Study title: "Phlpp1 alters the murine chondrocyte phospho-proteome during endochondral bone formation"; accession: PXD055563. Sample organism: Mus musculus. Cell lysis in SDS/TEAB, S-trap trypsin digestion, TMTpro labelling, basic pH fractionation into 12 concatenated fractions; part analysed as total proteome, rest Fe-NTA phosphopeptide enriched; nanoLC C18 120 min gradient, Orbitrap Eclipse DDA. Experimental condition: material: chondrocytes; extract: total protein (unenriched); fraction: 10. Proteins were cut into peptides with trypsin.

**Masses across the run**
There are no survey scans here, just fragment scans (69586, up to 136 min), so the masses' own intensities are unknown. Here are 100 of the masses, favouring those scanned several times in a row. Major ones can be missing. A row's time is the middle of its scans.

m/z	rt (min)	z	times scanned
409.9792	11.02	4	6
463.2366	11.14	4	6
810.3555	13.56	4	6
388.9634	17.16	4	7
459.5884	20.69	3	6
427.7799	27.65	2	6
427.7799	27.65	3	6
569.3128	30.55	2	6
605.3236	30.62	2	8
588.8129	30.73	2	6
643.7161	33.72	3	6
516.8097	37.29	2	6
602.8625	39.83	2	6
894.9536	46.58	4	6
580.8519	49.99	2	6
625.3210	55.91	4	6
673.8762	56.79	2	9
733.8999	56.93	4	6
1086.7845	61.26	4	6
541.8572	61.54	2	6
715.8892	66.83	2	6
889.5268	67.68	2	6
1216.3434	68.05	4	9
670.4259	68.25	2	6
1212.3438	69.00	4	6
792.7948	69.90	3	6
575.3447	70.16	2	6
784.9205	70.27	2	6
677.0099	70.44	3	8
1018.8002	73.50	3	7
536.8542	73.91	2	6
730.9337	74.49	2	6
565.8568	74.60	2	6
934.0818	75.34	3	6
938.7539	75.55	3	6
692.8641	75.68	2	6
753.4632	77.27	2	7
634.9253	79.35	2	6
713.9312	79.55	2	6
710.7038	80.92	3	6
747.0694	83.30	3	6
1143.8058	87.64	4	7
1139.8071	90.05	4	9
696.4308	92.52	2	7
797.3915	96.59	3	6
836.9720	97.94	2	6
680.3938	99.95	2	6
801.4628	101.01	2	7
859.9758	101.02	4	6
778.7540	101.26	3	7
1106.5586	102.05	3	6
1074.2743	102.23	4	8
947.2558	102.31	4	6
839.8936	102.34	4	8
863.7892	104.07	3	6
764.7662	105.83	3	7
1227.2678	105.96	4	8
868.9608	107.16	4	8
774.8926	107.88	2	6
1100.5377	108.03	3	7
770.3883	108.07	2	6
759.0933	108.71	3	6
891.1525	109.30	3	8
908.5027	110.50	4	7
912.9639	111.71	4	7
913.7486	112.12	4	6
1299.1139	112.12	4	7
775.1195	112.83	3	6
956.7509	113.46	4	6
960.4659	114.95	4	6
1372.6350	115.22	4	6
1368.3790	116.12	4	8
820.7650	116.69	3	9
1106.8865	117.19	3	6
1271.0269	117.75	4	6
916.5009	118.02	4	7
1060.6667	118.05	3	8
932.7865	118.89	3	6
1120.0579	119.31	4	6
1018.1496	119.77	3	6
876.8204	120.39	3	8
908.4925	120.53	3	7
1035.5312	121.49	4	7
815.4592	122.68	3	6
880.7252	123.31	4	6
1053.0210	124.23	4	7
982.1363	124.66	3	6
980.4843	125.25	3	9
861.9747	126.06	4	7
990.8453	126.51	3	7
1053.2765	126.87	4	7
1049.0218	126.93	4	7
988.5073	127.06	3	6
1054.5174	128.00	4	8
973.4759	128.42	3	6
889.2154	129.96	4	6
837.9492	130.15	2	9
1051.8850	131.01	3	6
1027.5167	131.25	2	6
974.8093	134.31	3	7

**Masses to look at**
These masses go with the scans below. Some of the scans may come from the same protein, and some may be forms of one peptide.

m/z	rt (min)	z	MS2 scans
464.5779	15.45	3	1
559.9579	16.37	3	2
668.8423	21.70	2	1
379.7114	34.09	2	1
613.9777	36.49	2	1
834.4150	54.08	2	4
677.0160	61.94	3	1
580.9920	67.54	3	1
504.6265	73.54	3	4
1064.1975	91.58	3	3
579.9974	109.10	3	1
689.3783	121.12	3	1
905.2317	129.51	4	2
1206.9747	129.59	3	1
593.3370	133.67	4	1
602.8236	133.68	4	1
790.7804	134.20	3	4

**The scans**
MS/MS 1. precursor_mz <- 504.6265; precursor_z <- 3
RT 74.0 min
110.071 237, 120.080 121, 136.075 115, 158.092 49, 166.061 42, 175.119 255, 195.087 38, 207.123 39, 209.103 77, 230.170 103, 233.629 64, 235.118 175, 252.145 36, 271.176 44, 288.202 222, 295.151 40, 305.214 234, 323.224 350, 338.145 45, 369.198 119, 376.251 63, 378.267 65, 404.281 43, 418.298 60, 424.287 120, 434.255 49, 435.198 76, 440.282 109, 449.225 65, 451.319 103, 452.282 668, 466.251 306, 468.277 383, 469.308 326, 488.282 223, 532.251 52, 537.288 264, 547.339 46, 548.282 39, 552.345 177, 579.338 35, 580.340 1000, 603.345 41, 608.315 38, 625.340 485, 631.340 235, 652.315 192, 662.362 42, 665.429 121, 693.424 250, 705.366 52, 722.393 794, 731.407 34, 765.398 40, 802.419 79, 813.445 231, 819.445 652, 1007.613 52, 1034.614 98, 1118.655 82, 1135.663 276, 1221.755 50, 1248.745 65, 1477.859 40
Proposed sequence: [TMTpro]-FQIPPHAELR
Confidence in the match: firm, 99%
Close rivals: none
Source protein: Peptidyl-prolyl cis-trans isomerase FKBP4 (Fkbp4, P30416)
Marked peaks:
ion	m/z
b2	580.340
y6	722.393
b1	452.282
y7	819.445
y5	625.340
y1	175.119
b3	693.424
imm H	110.071
whole tag	305.214
y4	488.282
y2	288.202
a2	552.345
internal PH	235.118
imm F	120.080
a3	665.429
a1	424.287
y7-NH3	802.419
internal HA	209.103
internal PHAE	435.198
y6-NH3	705.366
internal PPHAE	532.251
y1-NH3	158.092
internal HAE	338.145
y2-NH3	271.176
internal PH-CO	207.123
internal PHAEL	548.282
y5-NH3	608.315

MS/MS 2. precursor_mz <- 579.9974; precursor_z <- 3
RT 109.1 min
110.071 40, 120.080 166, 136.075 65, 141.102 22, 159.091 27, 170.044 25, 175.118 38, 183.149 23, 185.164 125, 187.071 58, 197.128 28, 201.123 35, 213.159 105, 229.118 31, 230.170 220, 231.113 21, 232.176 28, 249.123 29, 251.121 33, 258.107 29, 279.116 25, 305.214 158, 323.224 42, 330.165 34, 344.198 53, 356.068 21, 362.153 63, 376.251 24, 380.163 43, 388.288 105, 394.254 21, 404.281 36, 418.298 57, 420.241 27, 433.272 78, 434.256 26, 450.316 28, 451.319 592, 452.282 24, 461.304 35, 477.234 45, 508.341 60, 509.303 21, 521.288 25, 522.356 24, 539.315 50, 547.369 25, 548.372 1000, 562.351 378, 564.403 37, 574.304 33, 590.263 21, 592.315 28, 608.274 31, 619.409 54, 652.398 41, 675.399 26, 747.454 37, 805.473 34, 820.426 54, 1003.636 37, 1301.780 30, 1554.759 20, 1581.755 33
Proposed sequence: IVMFTIDIGEAPK[TMTpro]
Confidence in the match: firm, 99%
Close rivals: none
Source protein: Transmembrane emp24 domain-containing protein 2 (Tmed2, Q9R0Q3)
Marked peaks:
ion	m/z
y2	548.372
y1	451.319
imm F	120.080
whole tag	305.214
a2	185.164
b2	213.159
internal MFT-H2O	362.153
internal GE	187.071
b7	820.426
y3	619.409
b3	344.198
internal FTID	477.234
internal MFT	380.163
internal ID-CO	201.123
y5	805.473
internal TID	330.165
internal MF-CO	251.121
b5-H2O	574.304
internal ID	229.118
internal GEA	258.107
internal FT	249.123
b5	592.315
internal MF	279.116
internal FT-H2O	231.113

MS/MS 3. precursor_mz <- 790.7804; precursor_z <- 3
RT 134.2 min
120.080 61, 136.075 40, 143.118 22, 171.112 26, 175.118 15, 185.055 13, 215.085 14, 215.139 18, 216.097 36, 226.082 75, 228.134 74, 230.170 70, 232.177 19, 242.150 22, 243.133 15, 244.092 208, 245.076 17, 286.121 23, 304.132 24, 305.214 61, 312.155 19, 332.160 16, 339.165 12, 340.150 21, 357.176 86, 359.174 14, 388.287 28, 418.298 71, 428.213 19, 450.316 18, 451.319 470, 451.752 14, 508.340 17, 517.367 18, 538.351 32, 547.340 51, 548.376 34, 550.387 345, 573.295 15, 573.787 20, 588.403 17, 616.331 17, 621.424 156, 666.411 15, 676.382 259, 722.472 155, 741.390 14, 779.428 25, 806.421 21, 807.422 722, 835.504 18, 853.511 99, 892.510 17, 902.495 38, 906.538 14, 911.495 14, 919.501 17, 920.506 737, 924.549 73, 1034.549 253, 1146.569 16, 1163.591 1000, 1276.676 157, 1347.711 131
Proposed sequence: [TMTpro]-LEEMINELAVAMTAVK[TMTpro]
Confidence in the match: firm, 99%
Close rivals: none
Source protein: Transmembrane emp24 domain-containing protein 2 (Tmed2, Q9R0Q3)
Marked peaks:
ion	m/z
b7	1163.591
b5	920.506
b4	807.422
y1	451.319
y2	550.387
b3	676.382
b6	1034.549
internal NE	244.092
b8	1276.676
y3	621.424
y4	722.472
b9	1347.711
y5	853.511
internal INE	357.176
internal NE-H2O	226.082
internal IN	228.134
y6	924.549
b1	418.298
whole tag	305.214
b2	547.340
b5-H2O	902.495
internal NE-CO	216.097
internal AV	171.112
a4	779.428
internal AMT	304.132
internal AMT-H2O	286.121
internal AVA	242.150
internal AV-CO	143.118
internal NELA	428.213
internal EL-CO	215.139
y5-H2O	835.504
a5	892.510
b7-NH3	1146.569
internal EL	243.133
y6-H2O	906.538
internal MIN	359.174
internal INE-H2O	339.165

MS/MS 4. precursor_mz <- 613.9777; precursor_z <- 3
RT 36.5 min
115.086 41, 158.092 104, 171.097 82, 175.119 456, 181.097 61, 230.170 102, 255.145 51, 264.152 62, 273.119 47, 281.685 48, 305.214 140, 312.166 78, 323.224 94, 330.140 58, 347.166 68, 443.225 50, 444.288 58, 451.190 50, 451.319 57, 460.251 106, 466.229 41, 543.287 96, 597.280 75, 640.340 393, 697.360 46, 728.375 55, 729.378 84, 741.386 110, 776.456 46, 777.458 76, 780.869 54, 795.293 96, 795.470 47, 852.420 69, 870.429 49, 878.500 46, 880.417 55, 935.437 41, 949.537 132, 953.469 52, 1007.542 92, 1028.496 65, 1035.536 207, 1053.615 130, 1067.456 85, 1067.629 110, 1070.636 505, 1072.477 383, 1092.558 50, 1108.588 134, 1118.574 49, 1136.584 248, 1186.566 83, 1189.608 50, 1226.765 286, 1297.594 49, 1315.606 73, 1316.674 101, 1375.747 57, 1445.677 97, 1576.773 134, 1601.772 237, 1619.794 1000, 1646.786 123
Proposed sequence: [TMTpro]-REGTGTETPM[Oxidation]IGDR
Confidence in the match: good, 90%
Close rivals: none
Source protein: Peptidyl-prolyl cis-trans isomerase FKBP4 (Fkbp4, P30416)
Marked peaks:
ion	m/z
y1	175.119
y6-CH4SO	640.340
b8	1136.584
b7	1035.536
whole tag	305.214
a8	1108.588
y7-CH4SO	741.386
y4	460.251
y1-NH3	158.092
b10-CH4SO	1316.674
y5-CH4SO	543.287
a7	1007.542
y12-CH4SO	1186.566
y11^2+	597.280
y13-CH4SO	1315.606
y3	347.166
y10-CH4SO	1028.496
y3-NH3	330.140
y4-NH3	443.225
b8-H2O	1118.574
y8-CH4SO	870.429
y2-NH3	273.119

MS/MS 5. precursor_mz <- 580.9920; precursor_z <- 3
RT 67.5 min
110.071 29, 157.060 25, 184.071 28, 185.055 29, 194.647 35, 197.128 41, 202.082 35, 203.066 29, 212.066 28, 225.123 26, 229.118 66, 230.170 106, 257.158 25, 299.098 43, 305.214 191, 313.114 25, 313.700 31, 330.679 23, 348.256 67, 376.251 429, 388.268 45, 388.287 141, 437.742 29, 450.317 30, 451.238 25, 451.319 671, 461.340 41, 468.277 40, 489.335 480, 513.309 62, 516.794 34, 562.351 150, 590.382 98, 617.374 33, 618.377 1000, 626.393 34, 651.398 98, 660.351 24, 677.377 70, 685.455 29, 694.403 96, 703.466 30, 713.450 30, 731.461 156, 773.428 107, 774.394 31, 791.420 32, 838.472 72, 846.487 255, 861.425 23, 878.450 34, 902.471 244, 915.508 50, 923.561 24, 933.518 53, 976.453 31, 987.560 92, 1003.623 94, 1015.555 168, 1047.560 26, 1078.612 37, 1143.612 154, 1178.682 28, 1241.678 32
Proposed sequence: [TMTpro]-ALELDSNNEK[TMTpro]
Confidence in the match: firm, 99%
Close rivals: none
Source protein: Peptidyl-prolyl cis-trans isomerase FKBP4 (Fkbp4, P30416)
Marked peaks:
ion	m/z
b3	618.377
y1	451.319
b2	489.335
b1	376.251
b5	846.487
whole tag	305.214
b4	731.461
y2-H2O	562.351
a3	590.382
y3	694.403
y3-NH3	677.377
a1	348.256
internal LD	229.118
b6	933.518
b6-H2O	915.508
a2	461.340
internal SN	202.082
y5-NH3	878.450
y4-NH3	791.420
b4-H2O	713.450
a4	703.466
internal DS-H2O	185.055
internal DS	203.066
internal SN-H2O	184.071
b7	1047.560

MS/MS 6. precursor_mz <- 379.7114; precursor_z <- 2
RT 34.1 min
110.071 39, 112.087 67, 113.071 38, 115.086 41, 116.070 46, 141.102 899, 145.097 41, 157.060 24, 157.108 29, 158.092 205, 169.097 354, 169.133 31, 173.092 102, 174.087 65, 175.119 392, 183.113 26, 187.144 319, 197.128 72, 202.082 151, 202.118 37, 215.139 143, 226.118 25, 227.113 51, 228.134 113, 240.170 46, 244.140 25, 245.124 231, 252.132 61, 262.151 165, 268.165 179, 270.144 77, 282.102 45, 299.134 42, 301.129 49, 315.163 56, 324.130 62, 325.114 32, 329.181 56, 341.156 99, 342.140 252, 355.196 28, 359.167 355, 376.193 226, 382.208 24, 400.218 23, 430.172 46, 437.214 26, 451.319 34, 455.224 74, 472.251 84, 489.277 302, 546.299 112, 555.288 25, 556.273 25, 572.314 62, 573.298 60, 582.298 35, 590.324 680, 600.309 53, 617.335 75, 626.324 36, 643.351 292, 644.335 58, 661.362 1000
Proposed sequence: [Acetyl]-AGVGAVSR
Confidence in the match: speculative, 30%
Close rivals: none
Source protein: Succinate dehydrogenase [ubiquinone] flavoprotein subunit, mitochondrial (Sdha, Q8K2B3), if the peptide is right
Marked peaks:
ion	m/z
y1	175.119
y5	489.277
y2-NH3	245.124
y1-NH3	158.092
y2	262.151
y5-NH3	472.251
b3	270.144
imm R-NH3	112.087
b3-H2O	252.132
y1-H2O	157.108
y2-H2O	244.140

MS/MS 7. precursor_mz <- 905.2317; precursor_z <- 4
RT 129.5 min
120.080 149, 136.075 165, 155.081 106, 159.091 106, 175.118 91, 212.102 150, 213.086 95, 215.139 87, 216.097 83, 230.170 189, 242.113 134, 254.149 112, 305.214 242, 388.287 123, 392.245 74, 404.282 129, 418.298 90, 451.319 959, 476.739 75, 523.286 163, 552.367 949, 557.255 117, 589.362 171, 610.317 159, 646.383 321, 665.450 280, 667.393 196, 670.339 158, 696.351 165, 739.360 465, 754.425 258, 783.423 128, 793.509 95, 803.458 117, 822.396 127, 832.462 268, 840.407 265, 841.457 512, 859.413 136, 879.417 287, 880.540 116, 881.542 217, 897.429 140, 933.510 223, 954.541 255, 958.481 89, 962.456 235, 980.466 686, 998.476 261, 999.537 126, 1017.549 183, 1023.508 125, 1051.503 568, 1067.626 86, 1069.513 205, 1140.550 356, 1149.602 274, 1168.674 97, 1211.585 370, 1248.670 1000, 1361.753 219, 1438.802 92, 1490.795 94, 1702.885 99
Proposed sequence: [TMTpro]-SMSETGTAAAPGVSSELLSVAAQTLLSSDTK[TMTpro]
Confidence in the match: firm, 99%
Close rivals: none
Source protein: Protein capicua homolog (Cic, Q924A2)
Marked peaks:
ion	m/z
y1	451.319
y2	552.367
b7-H2O	980.466
b8-H2O	1051.503
y5	841.457
b4	739.360
b10	1211.585
b9	1140.550
b6-H2O	879.417
b5	840.407
b7	998.476
y4	754.425
y6	954.541
whole tag	305.214
b8	1069.513
y3	667.393
b2	523.286
b3	610.317
b6	897.429
b5-H2O	822.396
internal PGVSSE	557.255
internal PGV	254.149
internal PG	155.081
y8	1168.674
y11	1438.802
internal TL	215.139
y7	1067.626
b1	392.245
Probable co-eluting peptide: [TMTpro]-VNQWTTNVLEQTLSQLTK[TMTpro], charge 3, m/z 904.51; its peaks: b3 646.383, y3 665.450, y4 793.509, b4 832.462, y5 880.540, b5 933.510

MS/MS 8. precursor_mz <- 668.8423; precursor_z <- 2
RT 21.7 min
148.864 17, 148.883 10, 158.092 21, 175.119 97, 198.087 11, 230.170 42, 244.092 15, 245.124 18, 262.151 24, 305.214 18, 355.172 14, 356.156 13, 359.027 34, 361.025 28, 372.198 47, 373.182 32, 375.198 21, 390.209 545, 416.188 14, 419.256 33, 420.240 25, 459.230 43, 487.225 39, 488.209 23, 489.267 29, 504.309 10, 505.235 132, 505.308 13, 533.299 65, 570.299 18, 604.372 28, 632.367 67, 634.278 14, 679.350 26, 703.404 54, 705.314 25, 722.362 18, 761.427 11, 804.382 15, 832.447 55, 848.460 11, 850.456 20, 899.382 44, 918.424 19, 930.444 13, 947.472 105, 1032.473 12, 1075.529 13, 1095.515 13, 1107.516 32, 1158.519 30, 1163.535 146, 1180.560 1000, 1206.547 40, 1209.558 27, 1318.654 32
Proposed sequence: [TMTpro]-NNVAEN[Deamidated]QSR
Confidence in the match: firm, 99%
Close rivals: none
Source protein: Peptidyl-prolyl cis-trans isomerase FKBP4 (Fkbp4, P30416)
Marked peaks:
ion	m/z
y3	390.209
y4	505.235
b6	947.472
y1	175.119
b3	632.367
b2	533.299
b5	832.447
b4	703.404
y3-H2O	372.198
y4-H2O	487.225
b1	419.256
y3-NH3	373.182
a3	604.372
y6	705.314
y2	262.151
y4-NH3	488.209
y1-NH3	158.092
y8	918.424
y2-NH3	245.124
whole tag	305.214
internal N[Deamidated]Q	244.092
y7	804.382
y5	634.278
b6-NH3	930.444
a2	505.308
b7	1075.529

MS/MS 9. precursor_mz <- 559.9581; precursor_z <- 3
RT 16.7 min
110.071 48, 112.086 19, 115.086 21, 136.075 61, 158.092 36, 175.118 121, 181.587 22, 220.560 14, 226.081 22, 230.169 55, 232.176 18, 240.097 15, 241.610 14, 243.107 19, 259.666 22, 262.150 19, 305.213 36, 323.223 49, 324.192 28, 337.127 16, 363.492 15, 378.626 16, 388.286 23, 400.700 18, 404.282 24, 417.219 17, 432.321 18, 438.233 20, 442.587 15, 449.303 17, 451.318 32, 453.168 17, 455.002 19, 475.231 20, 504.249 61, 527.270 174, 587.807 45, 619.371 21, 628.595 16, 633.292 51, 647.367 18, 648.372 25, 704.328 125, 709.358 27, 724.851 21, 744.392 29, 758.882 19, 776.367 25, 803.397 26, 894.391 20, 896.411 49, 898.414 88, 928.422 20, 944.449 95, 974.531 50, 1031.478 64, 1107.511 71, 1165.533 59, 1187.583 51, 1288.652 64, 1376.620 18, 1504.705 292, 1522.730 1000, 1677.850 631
Compared with scan 8, the neutral mass is about 341.18 Da heavier. Recurring here: that scan's y1 and y2. Moved by the same mass: that scan's b6 to 1288.652 (b9 here).
Proposed sequence: [TMTpro]-GERNNVAENQSR
Confidence in the match: firm, 99%
Close rivals: none
Source protein: Peptidyl-prolyl cis-trans isomerase FKBP4 (Fkbp4, P30416)
Marked peaks:
ion	m/z
parent	1677.850
y6	704.328
y1	175.118
y9	1031.478
b9	1288.652
y4	504.249
y10	1187.583
y5	633.292
b6	974.531
b8^2+	587.807
y1-NH3	158.092
whole tag	305.213
b4-NH3	744.392
b3^2+	324.192
y7	803.397
b5^2+	438.233
imm R-NH3	112.086
y2	262.150

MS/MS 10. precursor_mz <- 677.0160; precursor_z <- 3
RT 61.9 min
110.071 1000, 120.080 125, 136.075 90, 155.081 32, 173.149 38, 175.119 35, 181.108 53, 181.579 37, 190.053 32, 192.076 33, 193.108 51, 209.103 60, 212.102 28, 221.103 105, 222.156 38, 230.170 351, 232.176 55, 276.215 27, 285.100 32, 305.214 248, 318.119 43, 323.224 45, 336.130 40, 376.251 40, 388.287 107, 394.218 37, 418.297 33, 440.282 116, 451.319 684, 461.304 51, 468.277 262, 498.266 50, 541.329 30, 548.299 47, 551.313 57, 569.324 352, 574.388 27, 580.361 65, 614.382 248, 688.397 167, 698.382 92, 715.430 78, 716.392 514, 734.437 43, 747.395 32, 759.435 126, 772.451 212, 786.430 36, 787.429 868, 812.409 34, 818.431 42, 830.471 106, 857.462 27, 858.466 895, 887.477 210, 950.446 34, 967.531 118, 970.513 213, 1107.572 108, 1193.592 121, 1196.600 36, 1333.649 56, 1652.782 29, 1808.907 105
Proposed sequence: [TMTpro]-YTFAAHM[Oxidation]DGTYK[TMTpro]
Confidence in the match: firm, 99%
Close rivals: none
Source protein: Transmembrane emp24 domain-containing protein 2 (Tmed2, Q9R0Q3)
Marked peaks:
ion	m/z
imm H	110.071
b5	858.466
b4	787.429
y1	451.319
b3	716.392
b2	569.324
b1	468.277
whole tag	305.214
y2	614.382
y6-CH4SO	970.513
y4	772.451
y5	887.477
a3	688.397
a4	759.435
imm F	120.080
b8-CH4SO	1193.592
a1	440.282
y7-CH4SO	1107.572
a5	830.471
b3-H2O	698.382
imm Y	136.075
y3	715.430
internal AH	209.103
b2-H2O	551.313
internal AH-CO	181.108
b6^2+	498.266
internal HM[Oxidation]	285.100
a2	541.329

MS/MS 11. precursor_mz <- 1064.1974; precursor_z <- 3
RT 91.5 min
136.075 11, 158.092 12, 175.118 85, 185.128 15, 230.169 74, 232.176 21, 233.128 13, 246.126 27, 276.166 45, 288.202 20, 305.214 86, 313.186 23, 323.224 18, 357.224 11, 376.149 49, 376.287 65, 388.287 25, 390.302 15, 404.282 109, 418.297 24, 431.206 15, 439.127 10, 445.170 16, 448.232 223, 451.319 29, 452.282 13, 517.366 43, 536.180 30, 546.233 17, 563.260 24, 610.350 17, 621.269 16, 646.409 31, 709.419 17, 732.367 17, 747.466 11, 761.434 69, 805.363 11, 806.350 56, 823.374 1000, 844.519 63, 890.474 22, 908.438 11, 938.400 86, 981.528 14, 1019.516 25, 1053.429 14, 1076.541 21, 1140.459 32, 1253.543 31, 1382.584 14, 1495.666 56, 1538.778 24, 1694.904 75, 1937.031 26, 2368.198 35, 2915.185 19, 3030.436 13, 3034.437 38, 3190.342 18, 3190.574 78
Proposed sequence: [TMTpro]-VLEDEEGAK[TMTpro]DIELSDDPYDC[Carbamidomethyl]IR picked at isotope +1
Confidence in the match: firm, 99%
Close rivals: none
Source protein: Exosome complex exonuclease RRP42 (Exosc7, Q9D0M0)
Marked peaks:
ion	m/z
y6	823.374
y3	448.232
b1	404.282
y7	938.400
whole tag	305.214
y1	175.118
b10	1694.904
b4	761.434
a1	376.287
y12	1495.666
y6-NH3	806.350
internal DPY	376.149
b2	517.366
y9	1140.459
b3	646.409
y10	1253.543
internal PYDC[Carbamidomethyl]	536.180
b12	1937.031
b6	1019.516
y4	563.260
b5	890.474
b7	1076.541
y2	288.202
y4-NH3	546.233
y3-NH3	431.206
y8	1053.429
y11	1382.584
y1-NH3	158.092
imm Y	136.075
y6-H2O	805.363
internal YDC[Carbamidomethyl]	439.127

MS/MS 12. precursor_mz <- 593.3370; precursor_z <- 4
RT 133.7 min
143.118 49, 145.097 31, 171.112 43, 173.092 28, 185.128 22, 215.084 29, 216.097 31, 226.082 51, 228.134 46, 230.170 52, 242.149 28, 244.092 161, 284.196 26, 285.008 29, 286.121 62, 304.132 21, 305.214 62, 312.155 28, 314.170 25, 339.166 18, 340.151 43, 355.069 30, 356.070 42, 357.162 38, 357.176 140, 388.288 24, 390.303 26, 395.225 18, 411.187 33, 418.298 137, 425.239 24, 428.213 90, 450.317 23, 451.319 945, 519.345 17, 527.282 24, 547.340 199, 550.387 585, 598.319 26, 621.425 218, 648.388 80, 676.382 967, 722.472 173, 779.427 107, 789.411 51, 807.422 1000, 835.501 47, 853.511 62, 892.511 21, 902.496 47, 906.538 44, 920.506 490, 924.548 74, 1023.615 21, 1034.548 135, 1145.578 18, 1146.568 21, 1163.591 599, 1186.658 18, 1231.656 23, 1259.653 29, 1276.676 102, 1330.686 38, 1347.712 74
The same neutral mass as scan 3, at another charge. Shared peaks include that scan's b8, b9, y1, y2, y3, y4, y5 and y6.
Proposed sequence: [TMTpro]-LEEMINELAVAMTAVK[TMTpro]
Confidence in the match: firm, 99%
Close rivals: none
Source protein: Transmembrane emp24 domain-containing protein 2 (Tmed2, Q9R0Q3)
Marked peaks:
ion	m/z
b4	807.422
b3	676.382
y1	451.319
b7	1163.591
y2	550.387
b5	920.506
y3	621.425
b2	547.340
y4	722.472
internal NE	244.092
internal INE	357.176
b1	418.298
b6	1034.548
a4	779.427
b8	1276.676
internal NELA	428.213
a3	648.388
b9	1347.712
y6	924.548
whole tag	305.214
internal AMT-H2O	286.121
y5	853.511
internal NE-H2O	226.082
b4-H2O	789.411
internal AV-CO	143.118
y5-H2O	835.501
b5-H2O	902.496
internal IN	228.134
y6-H2O	906.538
internal AV	171.112
b9-NH3	1330.686
internal TA-CO	145.097
internal NE-CO	216.097
b8-NH3	1259.653
internal TA	173.092
internal AVA	242.149
internal LAV	284.196
a1	390.303
internal ELA	314.170
internal LA	185.128
y7	1023.615
b7-NH3	1146.568
a5	892.511
internal AMT	304.132
b7-H2O	1145.578
internal INE-H2O	339.166
a2	519.345

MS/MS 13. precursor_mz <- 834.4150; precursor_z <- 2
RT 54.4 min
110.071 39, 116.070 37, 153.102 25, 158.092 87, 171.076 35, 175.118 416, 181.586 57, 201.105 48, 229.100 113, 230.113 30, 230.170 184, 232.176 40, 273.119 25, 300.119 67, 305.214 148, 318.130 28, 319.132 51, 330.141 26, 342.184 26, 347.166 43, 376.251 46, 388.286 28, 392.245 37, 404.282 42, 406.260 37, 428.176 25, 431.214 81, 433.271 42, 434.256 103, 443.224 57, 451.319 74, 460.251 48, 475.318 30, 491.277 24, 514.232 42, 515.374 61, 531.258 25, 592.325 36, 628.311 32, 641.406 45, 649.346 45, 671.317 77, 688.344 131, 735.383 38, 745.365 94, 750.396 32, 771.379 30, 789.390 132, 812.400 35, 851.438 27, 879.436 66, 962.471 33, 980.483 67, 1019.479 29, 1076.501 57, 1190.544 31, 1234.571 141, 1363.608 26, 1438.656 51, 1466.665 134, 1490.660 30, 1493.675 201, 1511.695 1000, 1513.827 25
Compared with scan 4, this peptide measures about 172.10 Da lighter. Shared peaks include scan 4's y1, y3 and y4.
Proposed sequence: [TMTpro]-EGTGTETPMIGDR
Confidence in the match: firm, 99%
Close rivals: none
Source protein: Peptidyl-prolyl cis-trans isomerase FKBP4 (Fkbp4, P30416)
Marked peaks:
ion	m/z
y1	175.118
whole tag	305.214
y12	1234.571
y7	789.390
y6	688.344
b1	434.256
y1-NH3	158.092
y6-NH3	671.317
b7	980.483
b6	879.436
y4-NH3	443.224
y10	1076.501
y4	460.251
b4	649.346
y3	347.166
internal PMIGD	514.232
a1	406.260
b3	592.325
b7-H2O	962.471
b5	750.396
y7-H2O	771.379
y9	1019.479
a6	851.438
y3-NH3	330.141
internal PMI	342.184
y2-NH3	273.119
b2	491.277

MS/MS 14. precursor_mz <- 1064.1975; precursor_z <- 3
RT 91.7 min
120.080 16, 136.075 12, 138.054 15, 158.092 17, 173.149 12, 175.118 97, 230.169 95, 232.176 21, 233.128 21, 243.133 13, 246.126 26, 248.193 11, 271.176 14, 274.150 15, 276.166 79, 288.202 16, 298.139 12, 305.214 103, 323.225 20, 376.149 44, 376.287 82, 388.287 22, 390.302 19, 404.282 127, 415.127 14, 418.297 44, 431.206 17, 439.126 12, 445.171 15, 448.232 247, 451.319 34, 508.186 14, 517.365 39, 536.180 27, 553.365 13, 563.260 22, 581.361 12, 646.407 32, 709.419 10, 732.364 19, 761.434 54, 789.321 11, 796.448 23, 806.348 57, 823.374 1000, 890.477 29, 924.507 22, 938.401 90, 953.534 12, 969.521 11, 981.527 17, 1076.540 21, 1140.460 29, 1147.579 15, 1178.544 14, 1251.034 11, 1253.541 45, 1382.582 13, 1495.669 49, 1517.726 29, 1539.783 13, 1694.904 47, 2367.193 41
Proposed sequence: [TMTpro]-VLEDEEGAK[TMTpro]DIELSDDPYDC[Carbamidomethyl]IR picked at isotope +1
Confidence in the match: firm, 99%
Close rivals: none
Source protein: Exosome complex exonuclease RRP42 (Exosc7, Q9D0M0)
Marked peaks:
ion	m/z
y6	823.374
y3	448.232
b1	404.282
whole tag	305.214
y1	175.118
y7	938.401
a1	376.287
y6-NH3	806.348
b4	761.434
y12	1495.669
b10	1694.904
y10	1253.541
internal DPY	376.149
b16	2367.193
b2	517.365
b3	646.407
b5	890.477
y9	1140.460
internal PYDC[Carbamidomethyl]	536.180
y4	563.260
b7	1076.540
y1-NH3	158.092
y3-NH3	431.206
y2	288.202
b8	1147.579
y2-NH3	271.176
y11	1382.582
internal LE	243.133
imm Y	136.075
internal YDC[Carbamidomethyl]	439.126

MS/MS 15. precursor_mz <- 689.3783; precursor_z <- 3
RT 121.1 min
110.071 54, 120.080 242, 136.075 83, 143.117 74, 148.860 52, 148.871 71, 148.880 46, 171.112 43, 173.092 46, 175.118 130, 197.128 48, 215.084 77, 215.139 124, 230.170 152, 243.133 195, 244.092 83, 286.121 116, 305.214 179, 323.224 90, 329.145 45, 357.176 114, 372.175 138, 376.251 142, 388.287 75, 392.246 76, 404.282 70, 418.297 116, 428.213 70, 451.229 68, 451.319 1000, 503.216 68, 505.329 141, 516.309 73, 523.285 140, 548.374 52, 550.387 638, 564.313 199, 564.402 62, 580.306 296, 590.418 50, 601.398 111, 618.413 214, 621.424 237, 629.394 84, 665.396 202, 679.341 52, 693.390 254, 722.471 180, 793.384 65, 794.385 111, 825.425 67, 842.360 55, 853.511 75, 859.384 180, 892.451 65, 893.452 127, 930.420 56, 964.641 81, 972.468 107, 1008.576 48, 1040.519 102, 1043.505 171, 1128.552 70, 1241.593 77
Compared with scan 12, the neutral mass is about 304.21 Da lighter. The peaks in common include scan 12's y1, y2, y3, y4 and y5. Moved by the same mass: scan 12's b2 to 243.133, b3 to 372.175, b4 to 503.216, b7 to 859.384, b8 to 972.468.
Proposed sequence: LEEMINELAVAMTAVK[TMTpro]
Confidence in the match: firm, 99%
Close rivals: none
Source protein: Transmembrane emp24 domain-containing protein 2 (Tmed2, Q9R0Q3)
Marked peaks:
ion	m/z
y1	451.319
y2	550.387
y3	621.424
b2	243.133
y4	722.471
b7	859.384
whole tag	305.214
b9	1043.505
b3	372.175
a2	215.139
internal INE	357.176
b8	972.468
y5	853.511
internal NELA	428.213
b4	503.216
b7-NH3	842.360

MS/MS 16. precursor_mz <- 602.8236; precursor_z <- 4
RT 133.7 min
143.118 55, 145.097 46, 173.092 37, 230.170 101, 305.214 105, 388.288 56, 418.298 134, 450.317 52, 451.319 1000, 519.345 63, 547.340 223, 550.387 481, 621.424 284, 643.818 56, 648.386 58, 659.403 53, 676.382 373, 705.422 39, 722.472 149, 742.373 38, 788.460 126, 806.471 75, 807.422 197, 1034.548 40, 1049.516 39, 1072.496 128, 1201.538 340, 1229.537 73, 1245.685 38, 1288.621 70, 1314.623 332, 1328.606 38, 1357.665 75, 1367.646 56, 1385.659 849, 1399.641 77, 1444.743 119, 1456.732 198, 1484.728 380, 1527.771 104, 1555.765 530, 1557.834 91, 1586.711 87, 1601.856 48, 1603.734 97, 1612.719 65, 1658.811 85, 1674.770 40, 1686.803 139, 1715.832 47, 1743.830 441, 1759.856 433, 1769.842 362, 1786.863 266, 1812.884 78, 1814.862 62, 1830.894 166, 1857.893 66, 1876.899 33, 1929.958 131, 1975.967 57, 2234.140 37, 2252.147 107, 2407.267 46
Against scan 3, the neutral mass is about 37.95 Da heavier. The peaks in common include that scan's b2, b3, b4, b6, y1, y2, y3 and y4. Moved by the same mass: scan 3's b7 to 1201.538, b8 to 1314.623, b9 to 1385.659.
Proposed sequence: [TMTpro]-LEEMINELAVAMTAVK[TMTpro] plus a calcium ion in place of two protons (+37.947 Da), site not determined
Confidence in the match: good, 90%
Close rivals: none
Source protein: Transmembrane emp24 domain-containing protein 2 (Tmed2, Q9R0Q3)
Marked peaks:
ion	m/z
y1	451.319
b9	1385.659
b11	1555.765
y2	550.387
b10	1484.728
b3	676.382
b13-H2O	1769.842
b7	1201.538
b8	1314.623
y3	621.424
b2	547.340
a10	1456.732
b4	807.422
y4	722.472
b12	1686.803
b1	418.298
whole tag	305.214
a11	1527.771
a12	1658.811
a9	1357.665
a2	519.345
a3	648.386
b9-H2O	1367.646
y12	1601.856
internal TA-CO	145.097
b6	1034.548
internal TA	173.092

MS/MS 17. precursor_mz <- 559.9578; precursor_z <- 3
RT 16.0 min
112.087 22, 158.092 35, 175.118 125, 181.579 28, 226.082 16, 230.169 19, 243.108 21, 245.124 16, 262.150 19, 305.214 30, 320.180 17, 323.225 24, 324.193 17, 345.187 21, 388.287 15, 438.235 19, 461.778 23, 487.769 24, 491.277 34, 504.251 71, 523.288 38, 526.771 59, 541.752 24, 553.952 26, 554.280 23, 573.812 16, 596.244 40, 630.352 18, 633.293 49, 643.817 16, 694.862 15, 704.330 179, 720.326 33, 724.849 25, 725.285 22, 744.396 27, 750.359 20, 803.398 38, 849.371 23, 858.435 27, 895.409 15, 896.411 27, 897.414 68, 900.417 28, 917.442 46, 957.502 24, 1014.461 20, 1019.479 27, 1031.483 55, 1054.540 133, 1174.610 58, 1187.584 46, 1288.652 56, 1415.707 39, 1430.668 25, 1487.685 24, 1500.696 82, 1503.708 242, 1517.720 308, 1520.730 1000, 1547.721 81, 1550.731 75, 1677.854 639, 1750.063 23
The same precursor as scan 9. Shared peaks include scan 9's y1, y2, y4, y5, y6, y7, y9 and y10.
Proposed sequence: [TMTpro]-GERNNVAENQSR
Confidence in the match: firm, 99%
Close rivals: none
Source protein: Peptidyl-prolyl cis-trans isomerase FKBP4 (Fkbp4, P30416)
Marked peaks:
ion	m/z
parent	1677.854
y6	704.330
y1	175.118
y4	504.251
b8	1174.610
b9	1288.652
y9	1031.483
y5	633.293
y10	1187.584
y8	917.442
b7^2+	523.288
y7	803.398
y1-NH3	158.092
b2	491.277
whole tag	305.214
y8-NH3	900.417
b4-NH3	744.396
b5-NH3	858.435
parent-H2O^3+	553.952
b6^2+	487.769
b6-NH3	957.502
parent-NH3^3+	554.280
imm R-NH3	112.087
y9-NH3	1014.461
b5^2+	438.235
y2	262.150
b3-NH3	630.352
b3^2+	324.193
y2-NH3	245.124

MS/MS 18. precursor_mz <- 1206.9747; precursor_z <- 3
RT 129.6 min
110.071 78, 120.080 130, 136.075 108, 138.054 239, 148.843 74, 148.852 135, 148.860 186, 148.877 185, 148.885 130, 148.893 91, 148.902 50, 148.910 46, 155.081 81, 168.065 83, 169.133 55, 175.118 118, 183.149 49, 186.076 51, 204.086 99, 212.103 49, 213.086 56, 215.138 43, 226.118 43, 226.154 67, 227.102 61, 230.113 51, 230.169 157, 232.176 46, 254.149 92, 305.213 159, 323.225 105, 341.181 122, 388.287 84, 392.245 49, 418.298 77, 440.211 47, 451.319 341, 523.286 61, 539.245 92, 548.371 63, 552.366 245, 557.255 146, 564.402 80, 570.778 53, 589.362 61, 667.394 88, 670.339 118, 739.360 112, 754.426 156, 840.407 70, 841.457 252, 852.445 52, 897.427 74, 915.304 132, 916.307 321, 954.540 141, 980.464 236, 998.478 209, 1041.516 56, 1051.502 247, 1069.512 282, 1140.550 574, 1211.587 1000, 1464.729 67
Proposed sequence: [TMTpro]-SMSETGTAAAPGVSSELLSVAAQTLLSSDTK[TMTpro] picked at isotope +1
Confidence in the match: firm, 99%
Close rivals: none
Source protein: Protein capicua homolog (Cic, Q924A2)
Marked peaks:
ion	m/z
b10	1211.587
b9	1140.550
y1	451.319
b8	1069.512
y5	841.457
b8-H2O	1051.502
y2	552.366
b7-H2O	980.464
b7	998.478
whole tag	305.213
y4	754.426
internal PGVSSE	557.255
y6	954.540
internal PGVS	341.181
b4	739.360
internal PGV	254.149
y3	667.394
internal PG	155.081
b6	897.427
b5	840.407
b13	1464.729
b2	523.286
a8	1041.516
internal QT	230.113
b1	392.245
internal QT-H2O	212.103
internal APG	226.118
internal TL	215.138

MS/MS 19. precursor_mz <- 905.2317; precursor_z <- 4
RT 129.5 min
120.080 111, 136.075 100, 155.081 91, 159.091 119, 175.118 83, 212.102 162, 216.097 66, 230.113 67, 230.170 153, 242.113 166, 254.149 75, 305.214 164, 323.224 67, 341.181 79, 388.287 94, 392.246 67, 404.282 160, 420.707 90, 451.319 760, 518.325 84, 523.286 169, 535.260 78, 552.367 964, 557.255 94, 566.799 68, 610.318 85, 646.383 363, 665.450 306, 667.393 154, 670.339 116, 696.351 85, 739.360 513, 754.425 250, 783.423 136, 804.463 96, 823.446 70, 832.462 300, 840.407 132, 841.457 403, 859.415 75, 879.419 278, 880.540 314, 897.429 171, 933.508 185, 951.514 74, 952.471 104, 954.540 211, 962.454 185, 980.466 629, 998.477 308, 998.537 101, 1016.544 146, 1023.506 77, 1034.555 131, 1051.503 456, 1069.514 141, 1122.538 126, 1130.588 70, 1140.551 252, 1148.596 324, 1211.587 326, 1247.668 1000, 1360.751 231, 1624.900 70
The same precursor as scan 7 and at about the same time. Recurring here: that scan's b9, b10, y1, y2, y3, y4, y5 and y6.
Proposed sequence: [TMTpro]-SMSETGTAAAPGVSSELLSVAAQTLLSSDTK[TMTpro]
Confidence in the match: firm, 99%
Close rivals: none
Source protein: Protein capicua homolog (Cic, Q924A2)
Marked peaks:
ion	m/z
y2	552.367
y1	451.319
b7-H2O	980.466
b4	739.360
b8-H2O	1051.503
y5	841.457
b10	1211.587
b7	998.477
b6-H2O	879.419
b9	1140.551
y4	754.425
y6	954.540
b6	897.429
b2	523.286
whole tag	305.214
internal QT-H2O	212.102
y3	667.393
b8	1069.514
b5	840.407
b9-H2O	1122.538
internal PGVSSE	557.255
internal PG	155.081
b3	610.318
internal PGVS	341.181
internal PGV	254.149
y13	1624.900
y5-H2O	823.446
b1	392.246
internal QT	230.113
Probable co-eluting peptide: [TMTpro]-VNQWTTNVLEQTLSQLTK[TMTpro], charge 3, m/z 904.51; its peaks: b2 518.325, b3 646.383, y3 665.450, b4 832.462, y5 880.540, b5 933.508, b6 1034.555, b7 1148.596, b8 1247.668, b9 1360.751

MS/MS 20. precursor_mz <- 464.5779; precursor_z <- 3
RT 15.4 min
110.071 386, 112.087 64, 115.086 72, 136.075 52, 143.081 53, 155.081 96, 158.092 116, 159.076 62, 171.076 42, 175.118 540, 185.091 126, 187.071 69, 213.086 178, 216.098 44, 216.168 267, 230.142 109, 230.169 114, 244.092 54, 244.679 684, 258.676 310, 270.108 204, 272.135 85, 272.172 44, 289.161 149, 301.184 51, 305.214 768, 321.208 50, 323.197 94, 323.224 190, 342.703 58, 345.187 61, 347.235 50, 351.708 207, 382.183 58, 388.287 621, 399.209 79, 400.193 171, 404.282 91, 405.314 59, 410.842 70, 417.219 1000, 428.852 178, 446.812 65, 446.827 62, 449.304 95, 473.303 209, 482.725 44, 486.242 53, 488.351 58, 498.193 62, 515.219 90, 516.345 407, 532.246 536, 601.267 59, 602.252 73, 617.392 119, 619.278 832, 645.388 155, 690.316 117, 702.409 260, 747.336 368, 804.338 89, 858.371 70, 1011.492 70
Proposed sequence: [TMTpro]-VPGSGPC[Carbamidomethyl]GAER picked at isotope +1
Confidence in the match: tentative, 45%
Close rivals: none
Source protein: Protein capicua homolog (Cic, Q924A2), if the peptide is right
Marked peaks:
ion	m/z
whole tag	305.214
y1	175.118
b5	702.409
b4	645.388
a4	617.392
y1-NH3	158.092
b1	404.282
imm R-NH3	112.087

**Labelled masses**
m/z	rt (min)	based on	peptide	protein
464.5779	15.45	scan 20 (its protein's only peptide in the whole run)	[TMTpro]-VPGSGPC[Carbamidomethyl]GAER picked at isotope +1 (only a guess)	Cic, if the peptide is right (rests on one peptide)
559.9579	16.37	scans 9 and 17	[TMTpro]-GERNNVAENQSR	Fkbp4
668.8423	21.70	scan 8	[TMTpro]-NNVAEN[Deamidated]QSR	Fkbp4
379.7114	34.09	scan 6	[Acetyl]-AGVGAVSR (only a guess)	Sdha, if the peptide is right
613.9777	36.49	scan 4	[TMTpro]-REGTGTETPM[Oxidation]IGDR	Fkbp4
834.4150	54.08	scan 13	[TMTpro]-EGTGTETPMIGDR	Fkbp4
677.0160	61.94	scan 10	[TMTpro]-YTFAAHM[Oxidation]DGTYK[TMTpro]	Tmed2
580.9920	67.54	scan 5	[TMTpro]-ALELDSNNEK[TMTpro]	Fkbp4
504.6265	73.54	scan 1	[TMTpro]-FQIPPHAELR	Fkbp4
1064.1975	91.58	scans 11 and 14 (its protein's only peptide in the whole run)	[TMTpro]-VLEDEEGAK[TMTpro]DIELSDDPYDC[Carbamidomethyl]IR picked at isotope +1	Exosc7 (rests on one peptide)
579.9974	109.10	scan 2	IVMFTIDIGEAPK[TMTpro]	Tmed2
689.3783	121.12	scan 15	LEEMINELAVAMTAVK[TMTpro]	Tmed2
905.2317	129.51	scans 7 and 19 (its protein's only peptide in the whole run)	[TMTpro]-SMSETGTAAAPGVSSELLSVAAQTLLSSDTK[TMTpro]	Cic (rests on one peptide)
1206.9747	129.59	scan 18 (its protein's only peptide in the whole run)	[TMTpro]-SMSETGTAAAPGVSSELLSVAAQTLLSSDTK[TMTpro] picked at isotope +1	Cic (rests on one peptide)
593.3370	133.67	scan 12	[TMTpro]-LEEMINELAVAMTAVK[TMTpro]	Tmed2
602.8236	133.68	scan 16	[TMTpro]-LEEMINELAVAMTAVK[TMTpro] with a calcium ion in place of two protons (+37.947 Da); the site is not settled	Tmed2
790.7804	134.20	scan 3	[TMTpro]-LEEMINELAVAMTAVK[TMTpro]	Tmed2

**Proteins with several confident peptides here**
- Scans 1, 4, 5, 8, 9, 13 and 17: 6 peptides of Peptidyl-prolyl cis-trans isomerase FKBP4 (Fkbp4, P30416). These scans cover residues 39-52, 235-244, 345-354 and 442-453 of its 458 residues.
- Scans 2, 3, 10, 12, 15 and 16: 3 peptides of Transmembrane emp24 domain-containing protein 2 (Tmed2, Q9R0Q3). These scans cover residues 80-91, 105-117 and 130-145 of its 201 residues.